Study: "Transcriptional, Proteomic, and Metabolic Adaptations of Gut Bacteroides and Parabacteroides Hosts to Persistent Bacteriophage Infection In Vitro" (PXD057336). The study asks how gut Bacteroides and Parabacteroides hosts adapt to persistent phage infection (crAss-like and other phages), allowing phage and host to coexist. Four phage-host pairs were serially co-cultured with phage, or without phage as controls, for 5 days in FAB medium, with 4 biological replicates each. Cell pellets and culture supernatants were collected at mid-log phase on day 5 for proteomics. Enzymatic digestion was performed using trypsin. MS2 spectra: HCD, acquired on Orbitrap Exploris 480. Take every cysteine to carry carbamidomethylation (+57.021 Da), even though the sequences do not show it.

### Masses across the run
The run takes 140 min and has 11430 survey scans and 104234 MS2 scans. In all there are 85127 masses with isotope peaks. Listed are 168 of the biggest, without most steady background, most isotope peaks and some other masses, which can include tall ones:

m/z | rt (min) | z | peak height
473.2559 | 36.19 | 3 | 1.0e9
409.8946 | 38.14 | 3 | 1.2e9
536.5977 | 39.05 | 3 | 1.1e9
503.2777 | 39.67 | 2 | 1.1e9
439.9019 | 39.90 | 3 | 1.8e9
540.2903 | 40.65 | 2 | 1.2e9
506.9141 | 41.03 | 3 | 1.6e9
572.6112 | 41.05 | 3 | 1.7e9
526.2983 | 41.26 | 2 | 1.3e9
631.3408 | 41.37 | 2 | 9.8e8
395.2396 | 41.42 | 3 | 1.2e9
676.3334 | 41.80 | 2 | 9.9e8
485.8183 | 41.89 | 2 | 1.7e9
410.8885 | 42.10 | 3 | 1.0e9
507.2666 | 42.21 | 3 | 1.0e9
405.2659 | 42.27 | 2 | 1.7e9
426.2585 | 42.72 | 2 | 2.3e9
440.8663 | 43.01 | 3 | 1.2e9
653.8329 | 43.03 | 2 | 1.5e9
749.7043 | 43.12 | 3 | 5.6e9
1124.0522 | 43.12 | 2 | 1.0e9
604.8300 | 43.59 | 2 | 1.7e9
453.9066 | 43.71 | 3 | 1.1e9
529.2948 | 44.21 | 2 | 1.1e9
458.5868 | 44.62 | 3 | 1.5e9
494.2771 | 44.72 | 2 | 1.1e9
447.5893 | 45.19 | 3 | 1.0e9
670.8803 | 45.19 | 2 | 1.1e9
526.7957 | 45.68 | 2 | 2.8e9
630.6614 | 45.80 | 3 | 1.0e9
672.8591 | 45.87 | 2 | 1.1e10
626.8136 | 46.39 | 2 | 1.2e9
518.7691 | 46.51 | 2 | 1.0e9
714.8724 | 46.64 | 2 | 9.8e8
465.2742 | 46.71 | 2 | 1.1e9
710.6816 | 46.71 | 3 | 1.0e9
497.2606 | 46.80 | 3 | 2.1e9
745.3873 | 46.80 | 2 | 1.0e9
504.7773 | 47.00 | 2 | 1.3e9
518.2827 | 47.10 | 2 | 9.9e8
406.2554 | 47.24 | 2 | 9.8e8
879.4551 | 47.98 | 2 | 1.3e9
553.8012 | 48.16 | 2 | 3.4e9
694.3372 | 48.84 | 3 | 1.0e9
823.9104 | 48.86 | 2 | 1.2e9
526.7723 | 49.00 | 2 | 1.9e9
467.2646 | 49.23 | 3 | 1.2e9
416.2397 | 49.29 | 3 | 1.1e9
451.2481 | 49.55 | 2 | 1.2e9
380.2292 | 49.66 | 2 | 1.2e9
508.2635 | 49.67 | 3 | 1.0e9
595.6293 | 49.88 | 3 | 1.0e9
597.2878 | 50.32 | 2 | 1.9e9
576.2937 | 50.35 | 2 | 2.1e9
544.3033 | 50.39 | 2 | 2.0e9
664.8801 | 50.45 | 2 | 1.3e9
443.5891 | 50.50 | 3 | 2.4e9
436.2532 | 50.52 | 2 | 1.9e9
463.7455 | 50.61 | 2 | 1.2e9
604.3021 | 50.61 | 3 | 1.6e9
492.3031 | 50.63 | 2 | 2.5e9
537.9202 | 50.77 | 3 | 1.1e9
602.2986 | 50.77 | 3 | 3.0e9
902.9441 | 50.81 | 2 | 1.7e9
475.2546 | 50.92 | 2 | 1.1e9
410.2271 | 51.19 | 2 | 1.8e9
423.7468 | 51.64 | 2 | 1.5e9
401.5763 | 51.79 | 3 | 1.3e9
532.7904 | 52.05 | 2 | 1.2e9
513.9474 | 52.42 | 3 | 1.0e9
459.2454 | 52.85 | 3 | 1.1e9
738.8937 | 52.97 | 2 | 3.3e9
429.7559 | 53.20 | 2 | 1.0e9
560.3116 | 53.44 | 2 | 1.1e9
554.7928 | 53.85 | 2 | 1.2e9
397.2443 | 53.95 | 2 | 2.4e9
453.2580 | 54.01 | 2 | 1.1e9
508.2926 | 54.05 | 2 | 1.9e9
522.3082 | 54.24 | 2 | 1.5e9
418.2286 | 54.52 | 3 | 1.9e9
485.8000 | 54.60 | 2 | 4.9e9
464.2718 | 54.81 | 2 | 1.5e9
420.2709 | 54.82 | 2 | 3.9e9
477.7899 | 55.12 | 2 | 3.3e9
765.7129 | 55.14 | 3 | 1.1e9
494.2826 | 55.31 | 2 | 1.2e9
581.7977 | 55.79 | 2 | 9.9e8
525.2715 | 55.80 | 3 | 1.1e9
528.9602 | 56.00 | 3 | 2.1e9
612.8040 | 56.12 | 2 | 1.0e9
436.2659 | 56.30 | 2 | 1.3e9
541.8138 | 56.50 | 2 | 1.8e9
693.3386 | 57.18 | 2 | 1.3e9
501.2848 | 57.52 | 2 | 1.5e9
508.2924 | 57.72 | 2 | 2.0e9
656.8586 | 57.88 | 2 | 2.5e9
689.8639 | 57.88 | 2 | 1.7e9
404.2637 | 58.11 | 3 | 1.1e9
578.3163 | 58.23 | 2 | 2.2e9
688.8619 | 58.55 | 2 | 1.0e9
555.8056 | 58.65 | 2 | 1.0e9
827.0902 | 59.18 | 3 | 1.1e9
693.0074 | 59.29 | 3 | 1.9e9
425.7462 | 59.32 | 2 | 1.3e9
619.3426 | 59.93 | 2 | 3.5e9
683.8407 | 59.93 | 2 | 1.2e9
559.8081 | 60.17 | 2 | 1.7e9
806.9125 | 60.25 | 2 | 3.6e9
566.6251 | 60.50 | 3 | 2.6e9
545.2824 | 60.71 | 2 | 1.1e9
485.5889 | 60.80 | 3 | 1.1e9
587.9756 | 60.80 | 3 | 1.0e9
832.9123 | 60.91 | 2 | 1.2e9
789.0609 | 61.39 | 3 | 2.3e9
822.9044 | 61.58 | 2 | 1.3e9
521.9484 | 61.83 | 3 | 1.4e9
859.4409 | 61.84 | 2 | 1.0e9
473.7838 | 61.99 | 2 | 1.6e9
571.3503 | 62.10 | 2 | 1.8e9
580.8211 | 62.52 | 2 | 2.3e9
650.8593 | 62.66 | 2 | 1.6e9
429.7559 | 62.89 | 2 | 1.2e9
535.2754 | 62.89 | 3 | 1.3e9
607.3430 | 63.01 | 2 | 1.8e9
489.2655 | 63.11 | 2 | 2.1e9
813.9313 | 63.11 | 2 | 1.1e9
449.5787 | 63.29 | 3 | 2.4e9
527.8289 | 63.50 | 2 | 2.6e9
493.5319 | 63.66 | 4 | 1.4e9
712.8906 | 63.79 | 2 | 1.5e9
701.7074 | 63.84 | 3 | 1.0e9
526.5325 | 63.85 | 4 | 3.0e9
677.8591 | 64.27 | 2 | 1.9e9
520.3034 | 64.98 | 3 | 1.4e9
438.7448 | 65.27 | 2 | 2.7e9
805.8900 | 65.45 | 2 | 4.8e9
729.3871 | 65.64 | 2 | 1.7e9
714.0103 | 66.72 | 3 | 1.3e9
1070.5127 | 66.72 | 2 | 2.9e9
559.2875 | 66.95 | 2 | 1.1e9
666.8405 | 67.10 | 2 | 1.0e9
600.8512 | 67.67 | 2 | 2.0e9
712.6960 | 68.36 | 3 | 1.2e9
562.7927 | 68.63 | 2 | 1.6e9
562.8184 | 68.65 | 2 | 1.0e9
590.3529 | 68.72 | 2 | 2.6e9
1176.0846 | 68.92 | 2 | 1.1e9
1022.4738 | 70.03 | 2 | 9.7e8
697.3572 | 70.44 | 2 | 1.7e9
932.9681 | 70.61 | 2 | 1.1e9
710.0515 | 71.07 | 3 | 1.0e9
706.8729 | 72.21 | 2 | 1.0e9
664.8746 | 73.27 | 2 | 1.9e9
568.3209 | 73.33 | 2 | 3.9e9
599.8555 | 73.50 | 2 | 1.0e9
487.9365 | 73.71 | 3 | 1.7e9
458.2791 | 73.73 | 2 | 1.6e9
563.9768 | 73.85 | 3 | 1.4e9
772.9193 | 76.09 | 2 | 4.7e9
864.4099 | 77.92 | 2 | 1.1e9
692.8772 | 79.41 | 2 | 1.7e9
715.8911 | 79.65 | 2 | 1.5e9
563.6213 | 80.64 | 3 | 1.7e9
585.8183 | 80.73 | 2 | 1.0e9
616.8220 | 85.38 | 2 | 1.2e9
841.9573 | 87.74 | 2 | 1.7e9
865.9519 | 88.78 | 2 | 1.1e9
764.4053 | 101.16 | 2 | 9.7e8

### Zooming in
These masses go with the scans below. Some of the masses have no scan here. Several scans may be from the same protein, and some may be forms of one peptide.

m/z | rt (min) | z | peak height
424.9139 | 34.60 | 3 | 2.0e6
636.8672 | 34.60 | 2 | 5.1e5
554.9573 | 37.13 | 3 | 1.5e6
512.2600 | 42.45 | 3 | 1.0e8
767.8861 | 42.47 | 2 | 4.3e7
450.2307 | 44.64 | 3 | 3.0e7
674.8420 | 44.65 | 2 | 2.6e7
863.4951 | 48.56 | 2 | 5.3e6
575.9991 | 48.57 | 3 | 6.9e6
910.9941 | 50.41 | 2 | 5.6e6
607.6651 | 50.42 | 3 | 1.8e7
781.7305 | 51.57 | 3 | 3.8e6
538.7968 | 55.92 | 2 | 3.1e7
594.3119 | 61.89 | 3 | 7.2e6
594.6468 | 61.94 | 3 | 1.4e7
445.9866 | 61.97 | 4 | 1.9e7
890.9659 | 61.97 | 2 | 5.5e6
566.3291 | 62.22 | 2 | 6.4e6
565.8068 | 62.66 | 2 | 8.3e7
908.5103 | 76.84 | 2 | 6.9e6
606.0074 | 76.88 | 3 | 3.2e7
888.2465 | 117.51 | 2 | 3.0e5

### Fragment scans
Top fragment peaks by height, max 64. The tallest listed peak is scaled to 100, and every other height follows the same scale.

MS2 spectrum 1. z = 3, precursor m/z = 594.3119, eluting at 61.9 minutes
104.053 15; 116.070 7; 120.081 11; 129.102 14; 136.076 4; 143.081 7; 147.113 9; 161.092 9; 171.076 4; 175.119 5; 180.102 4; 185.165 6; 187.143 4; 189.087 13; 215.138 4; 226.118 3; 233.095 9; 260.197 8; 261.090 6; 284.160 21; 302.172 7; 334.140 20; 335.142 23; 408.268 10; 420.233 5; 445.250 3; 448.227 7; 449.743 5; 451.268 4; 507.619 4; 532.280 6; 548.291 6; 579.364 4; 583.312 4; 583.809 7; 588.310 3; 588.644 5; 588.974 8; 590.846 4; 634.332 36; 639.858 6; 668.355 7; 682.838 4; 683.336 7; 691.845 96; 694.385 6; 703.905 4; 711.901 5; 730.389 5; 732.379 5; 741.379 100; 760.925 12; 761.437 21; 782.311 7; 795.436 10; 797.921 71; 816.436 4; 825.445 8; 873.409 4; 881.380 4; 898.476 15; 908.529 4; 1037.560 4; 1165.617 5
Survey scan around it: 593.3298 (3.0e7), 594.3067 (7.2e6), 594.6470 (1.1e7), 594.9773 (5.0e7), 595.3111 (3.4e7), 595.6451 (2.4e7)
ID: MENKIQELTDKIYR
Probability correct: 99%
What each peak is:
ion	m/z
immonium M	104.053
immonium Y	136.076
y1	175.119
a2	233.095
b2	261.090
y3	451.268
y12+++	507.619
y4	579.364
y9++	583.312
p-H2O+++	588.310
p-NH3+++	588.644
p-NH3+++ isotope	588.974
y10++	639.858
y5	694.385
y11++	703.905
y12++	760.925
y6	795.436
y13-H2O++	816.436
y13++	825.445
b7	873.409
y7	908.529
y8	1037.560
y9	1165.617
Looks chimeric with: HLGPDM(+15.99)DVPAGDIGVGGR/3 at m/z 593.62, with y5 445.250, y8 730.389, b7 782.311, b8 881.380, y10 898.476

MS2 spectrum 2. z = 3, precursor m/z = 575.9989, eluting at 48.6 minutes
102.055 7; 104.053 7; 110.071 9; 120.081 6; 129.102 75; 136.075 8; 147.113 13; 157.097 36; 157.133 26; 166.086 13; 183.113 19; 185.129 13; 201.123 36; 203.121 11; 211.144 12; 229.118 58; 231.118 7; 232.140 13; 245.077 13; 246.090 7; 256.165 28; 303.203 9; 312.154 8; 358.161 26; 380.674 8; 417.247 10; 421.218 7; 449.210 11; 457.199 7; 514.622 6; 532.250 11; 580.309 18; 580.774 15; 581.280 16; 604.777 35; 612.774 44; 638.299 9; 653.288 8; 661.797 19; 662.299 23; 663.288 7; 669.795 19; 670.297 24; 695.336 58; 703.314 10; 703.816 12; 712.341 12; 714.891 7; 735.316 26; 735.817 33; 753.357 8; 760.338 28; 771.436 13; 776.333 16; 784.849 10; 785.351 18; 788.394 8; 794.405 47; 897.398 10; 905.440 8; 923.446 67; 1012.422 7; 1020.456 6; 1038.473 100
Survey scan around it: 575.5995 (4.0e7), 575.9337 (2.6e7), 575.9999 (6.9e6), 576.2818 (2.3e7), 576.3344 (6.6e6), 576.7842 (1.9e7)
ID: ALLDKGVKIEQVNGNK
Probability correct: 90%
What each peak is:
ion	m/z
immonium E	102.055
y1-H2O	129.102
y1	147.113
a2	157.133
b2	185.129
y13++	714.891
y14++	771.436
y7	788.394
Looks chimeric with: IDEVDYNGVK/2 at m/z 576.28, with b2 229.118, y3 303.203, b3 358.161, y4 417.247, y5 580.309, y6 695.336, b6 735.316, y7 794.405, y8 923.446, y9 1038.473

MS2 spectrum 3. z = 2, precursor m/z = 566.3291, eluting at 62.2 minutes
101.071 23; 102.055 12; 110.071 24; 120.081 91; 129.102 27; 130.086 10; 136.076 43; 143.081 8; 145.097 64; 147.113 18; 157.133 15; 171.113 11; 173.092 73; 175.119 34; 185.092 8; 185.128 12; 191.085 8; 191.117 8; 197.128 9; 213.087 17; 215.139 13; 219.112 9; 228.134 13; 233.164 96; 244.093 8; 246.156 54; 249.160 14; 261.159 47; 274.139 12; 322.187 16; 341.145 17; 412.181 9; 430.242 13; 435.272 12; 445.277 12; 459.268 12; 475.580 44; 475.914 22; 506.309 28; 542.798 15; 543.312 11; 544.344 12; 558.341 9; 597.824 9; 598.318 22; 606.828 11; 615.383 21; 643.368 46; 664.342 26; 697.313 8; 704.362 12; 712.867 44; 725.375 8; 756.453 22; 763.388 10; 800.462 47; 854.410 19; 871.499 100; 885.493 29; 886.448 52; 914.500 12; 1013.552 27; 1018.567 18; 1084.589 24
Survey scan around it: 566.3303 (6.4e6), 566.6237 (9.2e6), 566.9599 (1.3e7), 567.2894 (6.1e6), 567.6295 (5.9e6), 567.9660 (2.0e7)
ID: LFAGQAVNALK
Probability correct: 99%
What each peak is:
ion	m/z
immonium Q	101.071
immonium F	120.081
y1-H2O	129.102
y1-NH3	130.086
y1	147.113
a2	233.164
b2	261.159
y4	445.277
y5	544.344
y6	615.383
y8	800.462
y9	871.499
y10	1018.567
Looks chimeric with: TATPDQAQEIHAFIR/3 at m/z 566.62, with b2 173.092, y1 175.119, b3 274.139, y3 435.272, y4 506.309, y5 643.368, y6 756.453, y7 885.493, y8 1013.552, y9 1084.589

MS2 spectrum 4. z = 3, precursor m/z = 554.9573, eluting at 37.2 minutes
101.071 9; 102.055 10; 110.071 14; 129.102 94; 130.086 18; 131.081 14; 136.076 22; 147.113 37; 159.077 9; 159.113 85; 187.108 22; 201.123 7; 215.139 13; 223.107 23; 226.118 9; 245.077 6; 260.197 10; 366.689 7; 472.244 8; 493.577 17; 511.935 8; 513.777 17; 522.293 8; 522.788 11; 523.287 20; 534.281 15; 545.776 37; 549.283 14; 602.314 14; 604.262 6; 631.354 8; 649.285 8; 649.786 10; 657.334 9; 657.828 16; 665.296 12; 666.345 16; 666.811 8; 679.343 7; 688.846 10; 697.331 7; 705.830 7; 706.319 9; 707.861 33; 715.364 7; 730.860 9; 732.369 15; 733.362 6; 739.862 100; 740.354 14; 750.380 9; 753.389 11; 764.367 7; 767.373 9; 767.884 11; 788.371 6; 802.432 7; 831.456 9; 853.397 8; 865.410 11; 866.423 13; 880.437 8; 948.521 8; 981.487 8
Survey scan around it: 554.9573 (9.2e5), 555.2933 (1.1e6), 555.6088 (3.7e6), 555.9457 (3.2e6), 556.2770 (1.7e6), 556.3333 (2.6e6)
ID: KSADELAENTKSELK
Probability correct: 90%
What each peak is:
ion	m/z
immonium E	102.055
y1-H2O	129.102
y1-NH3	130.086
y1	147.113
y2	260.197
p-NH3+++	549.283
y12++	688.846
b7	715.364
y14++	767.884
y7-NH3	802.432

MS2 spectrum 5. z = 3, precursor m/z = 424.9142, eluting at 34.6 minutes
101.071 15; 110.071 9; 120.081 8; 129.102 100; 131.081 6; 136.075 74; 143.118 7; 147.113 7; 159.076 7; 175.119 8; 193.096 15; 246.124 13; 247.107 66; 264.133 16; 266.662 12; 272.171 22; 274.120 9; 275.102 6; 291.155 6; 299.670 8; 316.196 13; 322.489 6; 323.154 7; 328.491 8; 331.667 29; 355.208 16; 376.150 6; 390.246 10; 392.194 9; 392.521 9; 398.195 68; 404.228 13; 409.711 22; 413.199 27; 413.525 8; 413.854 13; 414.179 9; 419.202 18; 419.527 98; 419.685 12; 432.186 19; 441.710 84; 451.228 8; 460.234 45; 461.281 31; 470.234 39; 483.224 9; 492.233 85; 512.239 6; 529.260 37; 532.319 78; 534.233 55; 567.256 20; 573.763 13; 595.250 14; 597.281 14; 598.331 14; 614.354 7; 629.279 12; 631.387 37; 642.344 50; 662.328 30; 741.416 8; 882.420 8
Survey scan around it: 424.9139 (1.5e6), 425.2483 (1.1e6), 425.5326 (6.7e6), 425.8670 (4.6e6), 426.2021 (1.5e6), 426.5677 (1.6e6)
ID: KEAEAIVAASRK
Probability correct: 99%
What each peak is:
ion	m/z
y1-H2O	129.102
y1	147.113
y5++	266.662
y6++	316.196
y3	390.246
y4	461.281
b5-NH3	512.239
b5	529.260
y5	532.319
y6-NH3	614.354
y6	631.387
b6	642.344
b7	741.416

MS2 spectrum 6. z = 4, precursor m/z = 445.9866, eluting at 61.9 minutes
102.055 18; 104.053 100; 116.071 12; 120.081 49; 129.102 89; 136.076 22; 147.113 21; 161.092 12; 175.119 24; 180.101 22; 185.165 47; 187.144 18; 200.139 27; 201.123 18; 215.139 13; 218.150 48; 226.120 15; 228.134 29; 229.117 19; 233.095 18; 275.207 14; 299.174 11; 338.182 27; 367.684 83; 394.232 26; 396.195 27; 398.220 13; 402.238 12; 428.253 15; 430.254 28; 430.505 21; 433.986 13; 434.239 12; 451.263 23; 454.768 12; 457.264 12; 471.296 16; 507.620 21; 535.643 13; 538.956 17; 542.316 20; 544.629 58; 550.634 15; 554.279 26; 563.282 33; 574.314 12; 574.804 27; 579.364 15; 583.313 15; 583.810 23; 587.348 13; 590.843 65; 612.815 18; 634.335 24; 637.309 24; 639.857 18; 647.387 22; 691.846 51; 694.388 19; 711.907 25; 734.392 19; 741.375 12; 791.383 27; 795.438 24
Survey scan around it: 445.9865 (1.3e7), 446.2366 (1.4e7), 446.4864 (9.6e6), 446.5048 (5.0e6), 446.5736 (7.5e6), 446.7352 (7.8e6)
Same neutral mass as scan 1, at another charge and at about the same time. Recurring here: scan 1's y1, y3, y4, y5, y6, y9++, y10++ and y12+++.
ID: MENKIQELTDKIYR
Probability correct: 99%
What each peak is:
ion	m/z
immonium E	102.055
immonium M	104.053
immonium Y	136.076
y1	175.119
a2	233.095
y2	338.182
y6++	398.220
y3-NH3	434.239
y3	451.263
y7++	454.768
y12+++	507.620
y13+++	550.634
y9-H2O++	574.314
y9-NH3++	574.804
y4	579.364
y9++	583.313
y10++	639.857
y5	694.388
y6	795.438

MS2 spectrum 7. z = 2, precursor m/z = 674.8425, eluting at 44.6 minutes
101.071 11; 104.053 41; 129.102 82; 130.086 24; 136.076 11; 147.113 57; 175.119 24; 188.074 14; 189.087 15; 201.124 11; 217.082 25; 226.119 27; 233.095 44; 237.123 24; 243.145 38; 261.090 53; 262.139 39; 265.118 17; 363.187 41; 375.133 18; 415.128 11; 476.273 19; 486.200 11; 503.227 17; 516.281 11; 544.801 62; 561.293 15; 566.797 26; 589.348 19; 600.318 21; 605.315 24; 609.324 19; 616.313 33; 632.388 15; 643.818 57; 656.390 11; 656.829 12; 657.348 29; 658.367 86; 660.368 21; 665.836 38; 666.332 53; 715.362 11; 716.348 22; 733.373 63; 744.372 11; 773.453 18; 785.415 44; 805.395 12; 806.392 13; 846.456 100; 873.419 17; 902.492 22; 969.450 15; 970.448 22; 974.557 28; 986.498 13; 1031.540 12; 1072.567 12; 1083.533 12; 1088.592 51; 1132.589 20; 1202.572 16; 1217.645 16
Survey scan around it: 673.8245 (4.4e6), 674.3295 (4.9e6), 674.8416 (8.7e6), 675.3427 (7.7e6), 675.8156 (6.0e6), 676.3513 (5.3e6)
Against scan 1, the neutral mass is about 432.24 Da lighter. Recurring here: scan 1's b2 and b7. Moved by the same mass, divided by the ion's charge: scan 1's y5 to 262.139 (y2 here), y6 to 363.187 (y3 here), y8 to 605.315 (y5 here), y9 to 733.373 (y6 here), y12++ to 544.801 (y9++ here).
ID: MENKIQELTDK
Probability correct: 99%
What each peak is:
ion	m/z
immonium Q	101.071
immonium M	104.053
y1-H2O	129.102
y1-NH3	130.086
y1	147.113
internal TD-CO	189.087
internal TD	217.082
a2	233.095
internal NK	243.145
b2	261.090
y2	262.139
y3	363.187
b3	375.133
y4	476.273
b4-NH3	486.200
b4	503.227
y9++	544.801
y10-H2O++	600.318
y5	605.315
y10++	609.324
b5	616.313
p-H2O++	665.836
p-NH3++	666.332
y6-H2O	715.362
y6-NH3	716.348
y6	733.373
b6	744.372
y7	846.456
b7	873.419
y8	974.557
b8	986.498
y9	1088.592
b10	1202.572
y10	1217.645

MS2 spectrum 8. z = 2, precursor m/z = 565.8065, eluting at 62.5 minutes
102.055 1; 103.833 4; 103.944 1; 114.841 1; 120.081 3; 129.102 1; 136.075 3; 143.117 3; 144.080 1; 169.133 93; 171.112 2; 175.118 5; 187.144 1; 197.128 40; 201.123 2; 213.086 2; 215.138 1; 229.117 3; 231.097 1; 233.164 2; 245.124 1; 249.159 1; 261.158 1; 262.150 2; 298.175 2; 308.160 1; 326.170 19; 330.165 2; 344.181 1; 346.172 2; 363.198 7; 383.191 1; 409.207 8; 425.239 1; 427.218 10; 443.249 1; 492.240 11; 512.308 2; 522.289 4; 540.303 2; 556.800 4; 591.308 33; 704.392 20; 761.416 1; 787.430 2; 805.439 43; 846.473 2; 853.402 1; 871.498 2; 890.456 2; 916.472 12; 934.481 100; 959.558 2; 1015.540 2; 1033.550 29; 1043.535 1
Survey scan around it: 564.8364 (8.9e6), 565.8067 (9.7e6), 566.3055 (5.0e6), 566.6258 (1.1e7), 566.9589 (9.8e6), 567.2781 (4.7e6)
ID: no reliable match

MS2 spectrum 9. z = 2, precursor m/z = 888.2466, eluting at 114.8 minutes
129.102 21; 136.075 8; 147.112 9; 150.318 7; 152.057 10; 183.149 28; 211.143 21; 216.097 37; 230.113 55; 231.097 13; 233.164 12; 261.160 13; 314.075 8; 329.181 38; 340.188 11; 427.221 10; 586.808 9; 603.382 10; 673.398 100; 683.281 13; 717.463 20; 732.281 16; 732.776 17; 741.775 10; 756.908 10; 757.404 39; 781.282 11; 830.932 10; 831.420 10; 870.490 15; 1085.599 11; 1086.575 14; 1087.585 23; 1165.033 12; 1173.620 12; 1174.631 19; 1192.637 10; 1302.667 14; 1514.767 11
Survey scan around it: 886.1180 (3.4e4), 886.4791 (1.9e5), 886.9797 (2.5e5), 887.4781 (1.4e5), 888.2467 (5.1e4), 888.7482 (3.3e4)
ID: not identified

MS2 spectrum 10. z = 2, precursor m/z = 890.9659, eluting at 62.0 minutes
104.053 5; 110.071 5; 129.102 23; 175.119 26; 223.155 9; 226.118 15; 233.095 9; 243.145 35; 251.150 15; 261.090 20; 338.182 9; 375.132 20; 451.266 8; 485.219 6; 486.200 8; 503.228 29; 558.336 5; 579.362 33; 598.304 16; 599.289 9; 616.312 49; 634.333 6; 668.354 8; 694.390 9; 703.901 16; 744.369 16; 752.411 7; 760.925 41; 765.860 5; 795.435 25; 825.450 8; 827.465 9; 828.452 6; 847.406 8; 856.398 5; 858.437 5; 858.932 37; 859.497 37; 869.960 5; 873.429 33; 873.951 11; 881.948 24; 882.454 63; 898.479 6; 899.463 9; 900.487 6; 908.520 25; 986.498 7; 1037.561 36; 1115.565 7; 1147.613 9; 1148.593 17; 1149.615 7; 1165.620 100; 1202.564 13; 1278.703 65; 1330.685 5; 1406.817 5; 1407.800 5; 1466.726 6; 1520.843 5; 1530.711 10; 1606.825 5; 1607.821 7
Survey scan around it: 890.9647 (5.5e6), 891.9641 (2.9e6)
The same neutral mass as scan 6, at another charge and at about the same time. Shared peaks include that scan's y1, y2, y3, y4, y5 and y6.
ID: MENKIQELTDKIYR
Probability correct: 99%
What each peak is:
ion	m/z
immonium M	104.053
y1	175.119
a2	233.095
internal NK	243.145
b2	261.090
y2	338.182
b3	375.132
y3	451.266
b4-H2O	485.219
b4-NH3	486.200
b4	503.228
y4	579.362
b5-H2O	598.304
b5-NH3	599.289
b5	616.312
y5	694.390
y11++	703.901
b6	744.369
y12-NH3++	752.411
y12++	760.925
y6	795.435
y13++	825.450
p-NH3++	882.454
y7	908.520
b8	986.498
y8	1037.561
y9-H2O	1147.613
y9-NH3	1148.593
y9	1165.620
b10	1202.564
y10	1278.703
y12	1520.843
b13	1606.825
b13 isotope	1607.821

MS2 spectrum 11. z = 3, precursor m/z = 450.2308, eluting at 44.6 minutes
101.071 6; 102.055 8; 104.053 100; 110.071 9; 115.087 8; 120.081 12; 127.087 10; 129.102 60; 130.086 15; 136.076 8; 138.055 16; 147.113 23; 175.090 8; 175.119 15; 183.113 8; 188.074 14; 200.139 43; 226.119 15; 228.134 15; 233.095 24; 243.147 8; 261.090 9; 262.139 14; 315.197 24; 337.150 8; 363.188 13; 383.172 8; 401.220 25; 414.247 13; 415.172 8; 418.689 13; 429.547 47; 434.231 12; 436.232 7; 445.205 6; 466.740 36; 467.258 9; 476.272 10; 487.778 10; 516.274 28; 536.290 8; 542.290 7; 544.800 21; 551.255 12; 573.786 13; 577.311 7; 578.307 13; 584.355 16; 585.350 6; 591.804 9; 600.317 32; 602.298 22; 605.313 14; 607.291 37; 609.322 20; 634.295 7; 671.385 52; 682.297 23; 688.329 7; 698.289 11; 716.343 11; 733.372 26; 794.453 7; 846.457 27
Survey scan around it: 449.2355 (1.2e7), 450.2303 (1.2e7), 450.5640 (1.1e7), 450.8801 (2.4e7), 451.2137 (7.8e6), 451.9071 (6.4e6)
Same neutral mass as scan 7, at another charge and at about the same time. The peaks in common include that scan's y2, y3, y4, y5, y6, y7, y9++ and y10++.
ID: MENKIQELTDK
Probability correct: 99%
What each peak is:
ion	m/z
immonium Q	101.071
immonium E	102.055
immonium M	104.053
y1-H2O	129.102
y1-NH3	130.086
y1	147.113
a2	233.095
b2	261.090
y2	262.139
y3	363.188
y4	476.272
y8++	487.778
y9-NH3++	536.290
y9++	544.800
y10-H2O++	600.317
y5	605.313
y10++	609.322
y6-NH3	716.343
y6	733.372
y7	846.457

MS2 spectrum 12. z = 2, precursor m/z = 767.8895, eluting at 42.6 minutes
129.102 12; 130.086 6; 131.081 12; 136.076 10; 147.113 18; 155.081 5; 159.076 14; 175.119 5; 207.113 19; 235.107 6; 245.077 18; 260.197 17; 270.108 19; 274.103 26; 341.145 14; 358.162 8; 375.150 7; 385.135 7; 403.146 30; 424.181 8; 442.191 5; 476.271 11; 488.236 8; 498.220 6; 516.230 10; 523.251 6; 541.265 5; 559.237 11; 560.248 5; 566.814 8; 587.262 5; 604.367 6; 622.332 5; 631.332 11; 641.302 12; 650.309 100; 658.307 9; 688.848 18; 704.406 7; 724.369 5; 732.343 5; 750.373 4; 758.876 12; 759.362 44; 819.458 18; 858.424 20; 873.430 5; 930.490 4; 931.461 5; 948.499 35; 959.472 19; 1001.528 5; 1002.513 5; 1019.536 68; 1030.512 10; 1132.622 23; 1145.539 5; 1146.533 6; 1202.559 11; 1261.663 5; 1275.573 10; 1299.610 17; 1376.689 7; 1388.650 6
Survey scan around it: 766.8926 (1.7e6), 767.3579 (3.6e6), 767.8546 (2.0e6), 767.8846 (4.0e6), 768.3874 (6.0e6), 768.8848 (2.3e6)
Against scan 4, this peptide measures about 128.09 Da lighter. Shared peaks include that scan's y1, y2 and y12++.
ID: SADELAENTKSELK
Probability correct: 90%
What each peak is:
ion	m/z
y1-H2O	129.102
y1-NH3	130.086
a2	131.081
y1	147.113
b2	159.076
internal DE	245.077
y2	260.197
b3	274.103
internal DEL	358.162
a4	375.150
b4-H2O	385.135
b4	403.146
y4	476.271
a5	488.236
b5-H2O	498.220
b5	516.230
y10++	566.814
b6	587.262
y5	604.367
y11-H2O++	622.332
y11++	631.332
y12++	688.848
y13++	724.369
p-H2O++	758.876
y7	819.458
y8-H2O	930.490
y8	948.499
y9-H2O	1001.528
y9-NH3	1002.513
y9	1019.536
y10	1132.622
b11	1146.533
y11	1261.663
b12	1275.573
y12	1376.689
b13	1388.650
Looks chimeric with: AYPGDATVTVCHSR/2 at m/z 767.36, with y1 175.119, b2 235.107, y4 559.237, y5 658.307, y6 759.362, y7 858.424, y8 959.472, y9 1030.512, y10 1145.539, y11 1202.559, y12 1299.610

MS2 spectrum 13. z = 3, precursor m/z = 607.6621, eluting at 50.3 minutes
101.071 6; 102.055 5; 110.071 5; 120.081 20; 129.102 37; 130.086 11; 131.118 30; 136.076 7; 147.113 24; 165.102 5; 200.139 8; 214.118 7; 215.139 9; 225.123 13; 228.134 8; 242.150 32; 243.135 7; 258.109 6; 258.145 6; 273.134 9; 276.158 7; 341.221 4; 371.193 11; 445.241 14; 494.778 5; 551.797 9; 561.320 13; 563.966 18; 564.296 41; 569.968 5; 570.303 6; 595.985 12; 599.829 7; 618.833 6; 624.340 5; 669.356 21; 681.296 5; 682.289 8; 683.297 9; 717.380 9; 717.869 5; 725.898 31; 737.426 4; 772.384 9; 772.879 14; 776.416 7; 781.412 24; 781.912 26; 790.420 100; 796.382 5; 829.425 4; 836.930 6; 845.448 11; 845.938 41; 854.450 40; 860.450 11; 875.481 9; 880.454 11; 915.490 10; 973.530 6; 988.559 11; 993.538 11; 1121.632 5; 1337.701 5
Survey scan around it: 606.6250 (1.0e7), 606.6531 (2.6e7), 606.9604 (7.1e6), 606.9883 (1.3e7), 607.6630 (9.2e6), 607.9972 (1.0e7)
ID: IQELTDKIYREGVEK
Probability correct: 99%
What each peak is:
ion	m/z
immonium Q	101.071
immonium E	102.055
y1-H2O	129.102
y1-NH3	130.086
immonium Y	136.076
y1	147.113
internal LT	215.139
b2-NH3	225.123
b2	242.150
internal EL	243.135
internal QE	258.109
y2-H2O	258.145
y2	276.158
b3	371.193
y9++	561.320
y14+++	569.968
y14+++ isotope	570.303
y10++	618.833
y11++	669.356
y12++	725.898
y13-H2O++	781.412
y13-NH3++	781.912
y13++	790.420
b14-NH3++	829.425
y14-H2O++	845.448
y14-NH3++	845.938
y14++	854.450
y7	880.454
y8	993.538
y9	1121.632
y11	1337.701

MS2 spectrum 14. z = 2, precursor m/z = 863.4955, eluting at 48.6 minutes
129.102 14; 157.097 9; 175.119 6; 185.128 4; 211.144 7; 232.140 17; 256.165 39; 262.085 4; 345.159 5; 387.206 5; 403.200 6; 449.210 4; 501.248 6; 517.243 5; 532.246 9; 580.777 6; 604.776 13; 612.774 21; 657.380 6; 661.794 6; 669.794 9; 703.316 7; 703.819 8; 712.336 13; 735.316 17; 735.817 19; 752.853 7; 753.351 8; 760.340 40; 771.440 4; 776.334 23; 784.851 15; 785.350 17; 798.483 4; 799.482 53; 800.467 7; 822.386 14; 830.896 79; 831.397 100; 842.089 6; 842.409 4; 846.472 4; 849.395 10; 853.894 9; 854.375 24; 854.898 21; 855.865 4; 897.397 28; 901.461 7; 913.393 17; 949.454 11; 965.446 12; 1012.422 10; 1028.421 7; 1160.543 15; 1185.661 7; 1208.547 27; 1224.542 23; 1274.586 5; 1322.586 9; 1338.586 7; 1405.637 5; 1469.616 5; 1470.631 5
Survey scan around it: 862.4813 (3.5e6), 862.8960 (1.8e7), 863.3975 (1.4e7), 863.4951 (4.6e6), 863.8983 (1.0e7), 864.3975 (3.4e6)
ID: ALLDKGVKIEQVNGNK
Probability correct: 90%
What each peak is:
ion	m/z
y1-H2O	129.102
b2	185.128
y12++	657.380
y14++	771.440
y8	901.461
y11	1185.661
Looks chimeric with: GVVMNPVDHPM(+15.99)GGGEGR/2 at m/z 862.89, with b2 157.097, y1 175.119, y2 232.140, b3 256.165, b4 387.206, b5 501.248, y6 532.246, y8 776.334, y9 913.393, b9 949.454, y10 1028.421, y12 1224.542, y13 1338.586, y14 1469.616

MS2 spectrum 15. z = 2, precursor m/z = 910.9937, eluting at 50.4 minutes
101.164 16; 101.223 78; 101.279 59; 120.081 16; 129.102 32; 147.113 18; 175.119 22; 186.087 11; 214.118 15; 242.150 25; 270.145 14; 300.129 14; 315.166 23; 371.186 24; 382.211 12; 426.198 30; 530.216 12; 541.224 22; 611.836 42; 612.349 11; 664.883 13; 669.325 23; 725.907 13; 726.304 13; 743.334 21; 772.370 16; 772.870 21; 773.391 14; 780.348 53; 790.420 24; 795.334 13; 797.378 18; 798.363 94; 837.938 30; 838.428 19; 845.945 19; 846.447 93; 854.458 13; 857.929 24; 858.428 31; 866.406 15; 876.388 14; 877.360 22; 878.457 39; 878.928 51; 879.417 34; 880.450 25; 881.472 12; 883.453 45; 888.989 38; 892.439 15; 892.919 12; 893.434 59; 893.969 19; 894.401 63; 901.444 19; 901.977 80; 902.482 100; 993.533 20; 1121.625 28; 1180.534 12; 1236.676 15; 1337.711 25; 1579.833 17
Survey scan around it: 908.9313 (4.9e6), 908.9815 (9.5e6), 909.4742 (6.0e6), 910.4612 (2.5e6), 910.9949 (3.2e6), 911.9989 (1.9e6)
Same neutral mass as scan 13, at another charge and at about the same time. Recurring here: scan 13's y1, y7, y8, y9, y11, y12++, y13++ and y14++.
ID: IQELTDKIYREGVEK
Probability correct: 99%
What each peak is:
ion	m/z
y1-H2O	129.102
y1	147.113
b2	242.150
b3	371.186
y12++	725.907
y13++	790.420
b14++	837.938
y14-NH3++	845.945
y14++	854.458
y7	880.450
p-H2O++	901.977
p-NH3++	902.482
y8	993.533
y9	1121.625
y10	1236.676
y11	1337.711
y13	1579.833

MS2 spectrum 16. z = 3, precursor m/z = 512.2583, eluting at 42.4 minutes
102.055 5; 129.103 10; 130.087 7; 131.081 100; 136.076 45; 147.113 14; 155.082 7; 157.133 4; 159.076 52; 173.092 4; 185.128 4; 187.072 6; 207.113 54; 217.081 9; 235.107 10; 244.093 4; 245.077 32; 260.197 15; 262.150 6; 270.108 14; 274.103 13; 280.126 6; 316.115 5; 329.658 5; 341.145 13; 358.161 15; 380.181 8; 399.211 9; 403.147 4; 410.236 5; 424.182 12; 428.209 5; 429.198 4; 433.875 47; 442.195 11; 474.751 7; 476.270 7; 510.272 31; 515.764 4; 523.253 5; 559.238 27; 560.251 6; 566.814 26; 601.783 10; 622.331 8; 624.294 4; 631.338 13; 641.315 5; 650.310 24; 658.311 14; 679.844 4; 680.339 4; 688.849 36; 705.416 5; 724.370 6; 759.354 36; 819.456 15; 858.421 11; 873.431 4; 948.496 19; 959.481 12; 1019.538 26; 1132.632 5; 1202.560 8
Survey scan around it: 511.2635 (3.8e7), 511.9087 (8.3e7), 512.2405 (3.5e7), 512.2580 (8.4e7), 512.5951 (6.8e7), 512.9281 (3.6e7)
Same neutral mass as scan 12, at another charge and at about the same time. Shared peaks include that scan's y7, y8, y9, y10, y10++, y11++, y12++ and y13++.
ID: SADELAENTKSELK
Probability correct: 99%
What each peak is:
ion	m/z
immonium E	102.055
y1-H2O	129.103
y1-NH3	130.087
a2	131.081
y1	147.113
internal LA-CO	157.133
b2	159.076
internal LA	185.128
internal AD	187.072
internal SE	217.081
internal EN	244.093
internal DE	245.077
y2	260.197
b3	274.103
internal ADE	316.115
internal DEL	358.161
b4	403.147
y7++	410.236
internal ADEL	429.198
y8++	474.751
y4	476.270
y9++	510.272
y10++	566.814
y11-H2O++	622.331
y11++	631.338
y12-H2O++	679.844
y12-NH3++	680.339
y12++	688.849
y6	705.416
y13++	724.370
y7	819.456
y8	948.496
y9	1019.538
y10	1132.632
Looks chimeric with: AYPGDATVTVCHSR/3 at m/z 511.91, with b2 235.107, y2 262.150, y3 399.211, y4 559.238, y5 658.311, y6 759.354, y7 858.421, y11 1202.560

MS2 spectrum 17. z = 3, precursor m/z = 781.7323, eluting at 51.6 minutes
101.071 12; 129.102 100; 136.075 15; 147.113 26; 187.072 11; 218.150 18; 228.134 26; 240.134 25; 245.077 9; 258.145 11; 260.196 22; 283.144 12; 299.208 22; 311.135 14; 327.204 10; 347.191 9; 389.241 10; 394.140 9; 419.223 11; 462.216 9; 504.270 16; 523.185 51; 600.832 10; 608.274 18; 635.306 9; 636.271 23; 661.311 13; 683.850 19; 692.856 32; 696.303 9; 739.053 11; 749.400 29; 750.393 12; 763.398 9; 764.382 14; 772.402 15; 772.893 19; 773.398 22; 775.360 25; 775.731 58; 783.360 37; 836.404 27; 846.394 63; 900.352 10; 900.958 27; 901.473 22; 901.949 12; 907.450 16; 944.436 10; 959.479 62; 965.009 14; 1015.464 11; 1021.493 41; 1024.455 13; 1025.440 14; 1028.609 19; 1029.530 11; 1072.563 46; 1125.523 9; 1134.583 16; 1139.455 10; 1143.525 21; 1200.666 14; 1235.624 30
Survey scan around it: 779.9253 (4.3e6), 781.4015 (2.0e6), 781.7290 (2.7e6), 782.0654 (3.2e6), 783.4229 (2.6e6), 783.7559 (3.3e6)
ID: EGVEKGNTEAQKLIANAQDEAK
Probability correct: 99%
What each peak is:
ion	m/z
immonium Q	101.071
y1-H2O	129.102
y1	147.113
b2	187.072
y2	218.150
internal DE	245.077
a3	258.145
y3	347.191
y4	462.216
y11++	600.832
y6	661.311
b13-H2O++	683.850
b13++	692.856
b14++	749.400
y7	775.360
p-H2O+++	775.731
y8	846.394
y17++	900.958
b9	944.436
y9	959.479
y18++	965.009
b10	1015.464
y19++	1029.530
y10	1072.563
b11-H2O	1125.523
b11	1143.525
y11	1200.666
Looks chimeric with: VAGVTINASSSGVGGASK/2 at m/z 781.40, with b3 228.134, b4 327.204, y5 419.223, y11 907.450, y12 1021.493, y14 1235.624

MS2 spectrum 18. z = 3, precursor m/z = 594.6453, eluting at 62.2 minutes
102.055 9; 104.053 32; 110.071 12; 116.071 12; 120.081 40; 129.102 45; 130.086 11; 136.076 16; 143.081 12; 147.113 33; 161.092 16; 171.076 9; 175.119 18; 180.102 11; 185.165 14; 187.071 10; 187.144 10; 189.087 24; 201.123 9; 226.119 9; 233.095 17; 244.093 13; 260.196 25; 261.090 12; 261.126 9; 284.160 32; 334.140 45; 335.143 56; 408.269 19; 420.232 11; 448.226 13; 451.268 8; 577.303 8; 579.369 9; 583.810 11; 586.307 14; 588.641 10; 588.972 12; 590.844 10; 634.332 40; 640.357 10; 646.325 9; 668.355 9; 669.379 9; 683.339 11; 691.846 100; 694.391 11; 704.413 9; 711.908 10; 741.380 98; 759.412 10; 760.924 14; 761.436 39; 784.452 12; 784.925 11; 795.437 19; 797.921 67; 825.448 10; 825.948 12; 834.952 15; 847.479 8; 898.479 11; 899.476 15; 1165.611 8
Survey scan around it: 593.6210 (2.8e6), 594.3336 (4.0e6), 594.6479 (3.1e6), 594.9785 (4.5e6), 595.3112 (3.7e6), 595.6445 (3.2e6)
ID: MENKIQELTDKIYR picked at isotope +1
Probability correct: 90%
What each peak is:
ion	m/z
immonium E	102.055
immonium M	104.053
immonium Y	136.076
y1	175.119
a2	233.095
b2	261.090
y3	451.268
y4	579.369
p-NH3+++	588.641
p-NH3+++ isotope	588.972
y5	694.391
y12++	760.924
y6	795.437
y13++	825.448
y13++ isotope	825.948
y9	1165.611

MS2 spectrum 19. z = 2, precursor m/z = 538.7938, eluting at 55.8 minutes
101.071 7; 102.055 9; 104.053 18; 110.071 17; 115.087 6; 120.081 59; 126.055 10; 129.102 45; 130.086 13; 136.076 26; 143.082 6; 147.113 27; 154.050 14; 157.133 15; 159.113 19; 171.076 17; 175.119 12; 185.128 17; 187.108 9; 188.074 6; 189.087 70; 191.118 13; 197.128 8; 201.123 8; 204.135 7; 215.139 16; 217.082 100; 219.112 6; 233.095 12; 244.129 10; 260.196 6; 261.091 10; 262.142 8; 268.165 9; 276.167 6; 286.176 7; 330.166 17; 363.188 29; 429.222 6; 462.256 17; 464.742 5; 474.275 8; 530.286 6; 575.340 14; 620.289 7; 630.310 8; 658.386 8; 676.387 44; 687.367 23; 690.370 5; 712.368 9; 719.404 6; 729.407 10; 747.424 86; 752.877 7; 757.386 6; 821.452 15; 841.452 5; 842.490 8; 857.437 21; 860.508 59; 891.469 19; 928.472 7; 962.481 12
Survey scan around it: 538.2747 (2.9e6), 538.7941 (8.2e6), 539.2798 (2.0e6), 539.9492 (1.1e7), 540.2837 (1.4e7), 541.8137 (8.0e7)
ID: SEIATLVTDK
Probability correct: 99%
What each peak is:
ion	m/z
immonium E	102.055
y1-H2O	129.102
y1-NH3	130.086
y1	147.113
internal IA-CO	157.133
internal IA	185.128
a2	189.087
internal TL-H2O	197.128
internal VT	201.123
internal TL	215.139
b2	217.082
y2-H2O	244.129
y2	262.142
internal IAT-H2O	268.165
internal IAT	286.176
b3	330.166
y3	363.188
y4	462.256
p-NH3++	530.286
y5	575.340
y6	676.387
y7-H2O	729.407
y7	747.424
y8-H2O	842.490
y8	860.508

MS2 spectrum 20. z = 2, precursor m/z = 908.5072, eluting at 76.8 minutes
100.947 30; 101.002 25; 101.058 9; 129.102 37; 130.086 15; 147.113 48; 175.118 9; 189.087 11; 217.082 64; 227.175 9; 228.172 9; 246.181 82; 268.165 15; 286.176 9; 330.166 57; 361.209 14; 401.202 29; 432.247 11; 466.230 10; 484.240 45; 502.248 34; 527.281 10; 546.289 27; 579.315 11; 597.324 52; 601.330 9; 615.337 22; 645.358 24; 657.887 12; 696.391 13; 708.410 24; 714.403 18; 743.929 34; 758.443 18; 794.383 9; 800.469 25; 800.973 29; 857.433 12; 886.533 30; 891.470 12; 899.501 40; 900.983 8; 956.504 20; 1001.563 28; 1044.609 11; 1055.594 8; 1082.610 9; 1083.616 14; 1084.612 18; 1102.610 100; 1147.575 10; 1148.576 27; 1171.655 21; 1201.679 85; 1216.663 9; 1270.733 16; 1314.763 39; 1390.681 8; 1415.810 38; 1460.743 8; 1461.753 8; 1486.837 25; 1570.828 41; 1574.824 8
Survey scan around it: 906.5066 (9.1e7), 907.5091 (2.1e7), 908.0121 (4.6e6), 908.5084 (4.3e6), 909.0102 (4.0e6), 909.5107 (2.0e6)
Against scan 19, the neutral mass is about 739.43 Da heavier. Shared peaks include that scan's b2, b3 and y1. Moved by the same mass: that scan's y2 to 1001.563 (y9 here), y3 to 1102.610 (y10 here), y4 to 1201.679 (y11 here), y5 to 1314.763 (y12 here), y6 to 1415.810 (y13 here).
ID: SEIATLVTDKIVNADVK
Probability correct: 99%
What each peak is:
ion	m/z
y1-H2O	129.102
y1-NH3	130.086
y1	147.113
a2	189.087
b2	217.082
y2-H2O	228.172
y2	246.181
internal IAT-H2O	268.165
internal IAT	286.176
b3	330.166
y3	361.209
b4	401.202
y4	432.247
b5-H2O	484.240
b5	502.248
y5	546.289
b6-H2O	597.324
b6	615.337
y6	645.358
y12++	657.887
b7-H2O	696.391
y13++	708.410
b7	714.403
y14++	743.929
y7	758.443
y15++	800.469
y15++ isotope	800.973
y8	886.533
p-H2O++	899.501
y9	1001.563
y10	1102.610
b11	1171.655
y11	1201.679
b12	1270.733
y12	1314.763
y13	1415.810
y14	1486.837
b15	1570.828

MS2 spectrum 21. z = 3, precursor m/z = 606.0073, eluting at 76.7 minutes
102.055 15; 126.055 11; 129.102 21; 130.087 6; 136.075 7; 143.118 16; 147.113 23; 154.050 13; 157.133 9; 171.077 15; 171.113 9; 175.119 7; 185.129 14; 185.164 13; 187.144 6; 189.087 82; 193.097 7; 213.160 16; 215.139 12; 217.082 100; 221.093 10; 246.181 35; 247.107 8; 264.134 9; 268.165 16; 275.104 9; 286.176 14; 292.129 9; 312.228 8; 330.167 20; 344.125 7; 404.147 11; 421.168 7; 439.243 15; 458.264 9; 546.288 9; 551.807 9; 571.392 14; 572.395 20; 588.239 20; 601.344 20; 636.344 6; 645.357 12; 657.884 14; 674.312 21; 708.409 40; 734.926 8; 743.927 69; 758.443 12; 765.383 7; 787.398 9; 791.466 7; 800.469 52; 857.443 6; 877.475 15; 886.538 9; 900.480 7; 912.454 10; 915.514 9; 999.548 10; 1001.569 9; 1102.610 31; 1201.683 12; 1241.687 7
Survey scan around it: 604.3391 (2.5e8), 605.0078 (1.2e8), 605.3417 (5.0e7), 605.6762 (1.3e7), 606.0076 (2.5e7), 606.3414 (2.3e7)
Same neutral mass as scan 20, in a different charge state and at about the same time. Shared peaks include that scan's y8, y9, y10, y11, y12++, y13++, y14++ and y15++.
ID: SEIATLVTDKIVNADVK
Probability correct: 99%
What each peak is:
ion	m/z
immonium E	102.055
y1-H2O	129.102
y1-NH3	130.087
y1	147.113
internal IA-CO	157.133
internal IA	185.129
internal TL-CO	187.144
a2	189.087
internal TL	215.139
b2	217.082
y2	246.181
internal IAT-H2O	268.165
internal IAT	286.176
b3	330.167
internal TDKI	458.264
y5	546.288
y10++	551.807
y11++	601.344
y6	645.357
y12++	657.884
y13++	708.409
y14-H2O++	734.926
y14++	743.927
y7	758.443
y15-H2O++	791.466
y15++	800.469
y8	886.538
y9	1001.569
y10	1102.610
y11	1201.683
Looks chimeric with: IVVLLPDTGER/2 at m/z 606.35, with y1 175.119, b2 213.160, b3 312.228, y6 674.312, y7 787.398, y8 900.480, y9 999.548

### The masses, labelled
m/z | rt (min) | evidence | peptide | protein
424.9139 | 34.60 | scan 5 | KEAEAIVAASRK | ATP synthase, subunit E (A0A139LAM7)
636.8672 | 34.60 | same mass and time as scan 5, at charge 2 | KEAEAIVAASRK | ATP synthase, subunit E (A0A139LAM7)
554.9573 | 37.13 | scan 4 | KSADELAENTKSELK | ATP synthase, subunit E (A0A139LAM7)
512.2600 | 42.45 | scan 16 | SADELAENTKSELK | ATP synthase, subunit E (A0A139LAM7)
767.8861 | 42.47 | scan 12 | SADELAENTKSELK | ATP synthase, subunit E (A0A139LAM7)
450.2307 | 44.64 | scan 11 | MENKIQELTDK | ATP synthase, subunit E (A0A139LAM7)
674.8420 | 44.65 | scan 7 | MENKIQELTDK | ATP synthase, subunit E (A0A139LAM7)
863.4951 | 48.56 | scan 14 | ALLDKGVKIEQVNGNK | ATP synthase, subunit E (A0A139LAM7)
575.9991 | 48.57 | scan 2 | ALLDKGVKIEQVNGNK | ATP synthase, subunit E (A0A139LAM7)
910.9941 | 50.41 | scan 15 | IQELTDKIYREGVEK | ATP synthase, subunit E (A0A139LAM7)
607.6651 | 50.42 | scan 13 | IQELTDKIYREGVEK | ATP synthase, subunit E (A0A139LAM7)
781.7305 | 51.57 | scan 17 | EGVEKGNTEAQKLIANAQDEAK | ATP synthase, subunit E (A0A139LAM7)
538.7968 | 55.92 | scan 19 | SEIATLVTDK | ATP synthase, subunit E (A0A139LAM7)
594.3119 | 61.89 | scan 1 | MENKIQELTDKIYR | ATP synthase, subunit E (A0A139LAM7)
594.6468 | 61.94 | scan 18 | MENKIQELTDKIYR picked at isotope +1 | ATP synthase, subunit E (A0A139LAM7)
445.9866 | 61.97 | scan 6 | MENKIQELTDKIYR | ATP synthase, subunit E (A0A139LAM7)
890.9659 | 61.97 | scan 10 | MENKIQELTDKIYR | ATP synthase, subunit E (A0A139LAM7)
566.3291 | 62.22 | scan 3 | LFAGQAVNALK | ATP synthase, subunit E (A0A139LAM7)
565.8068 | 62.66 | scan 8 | unassigned | -
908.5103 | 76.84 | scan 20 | SEIATLVTDKIVNADVK | ATP synthase, subunit E (A0A139LAM7)
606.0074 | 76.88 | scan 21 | SEIATLVTDKIVNADVK | ATP synthase, subunit E (A0A139LAM7)
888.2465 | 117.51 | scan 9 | unassigned | -

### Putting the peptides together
- Scans 1, 2, 3, 4, 5, 6, 7, 10, 11, 12, 13, 14, 15, 16, 17, 18, 19, 20 and 21: 11 peptides of ATP synthase, subunit E (HMPREF2531_02779, A0A139LAM7, Bacteroides intestinalis). These scans cover residues 1-36, 44-97 and 143-158 of its 196 residues.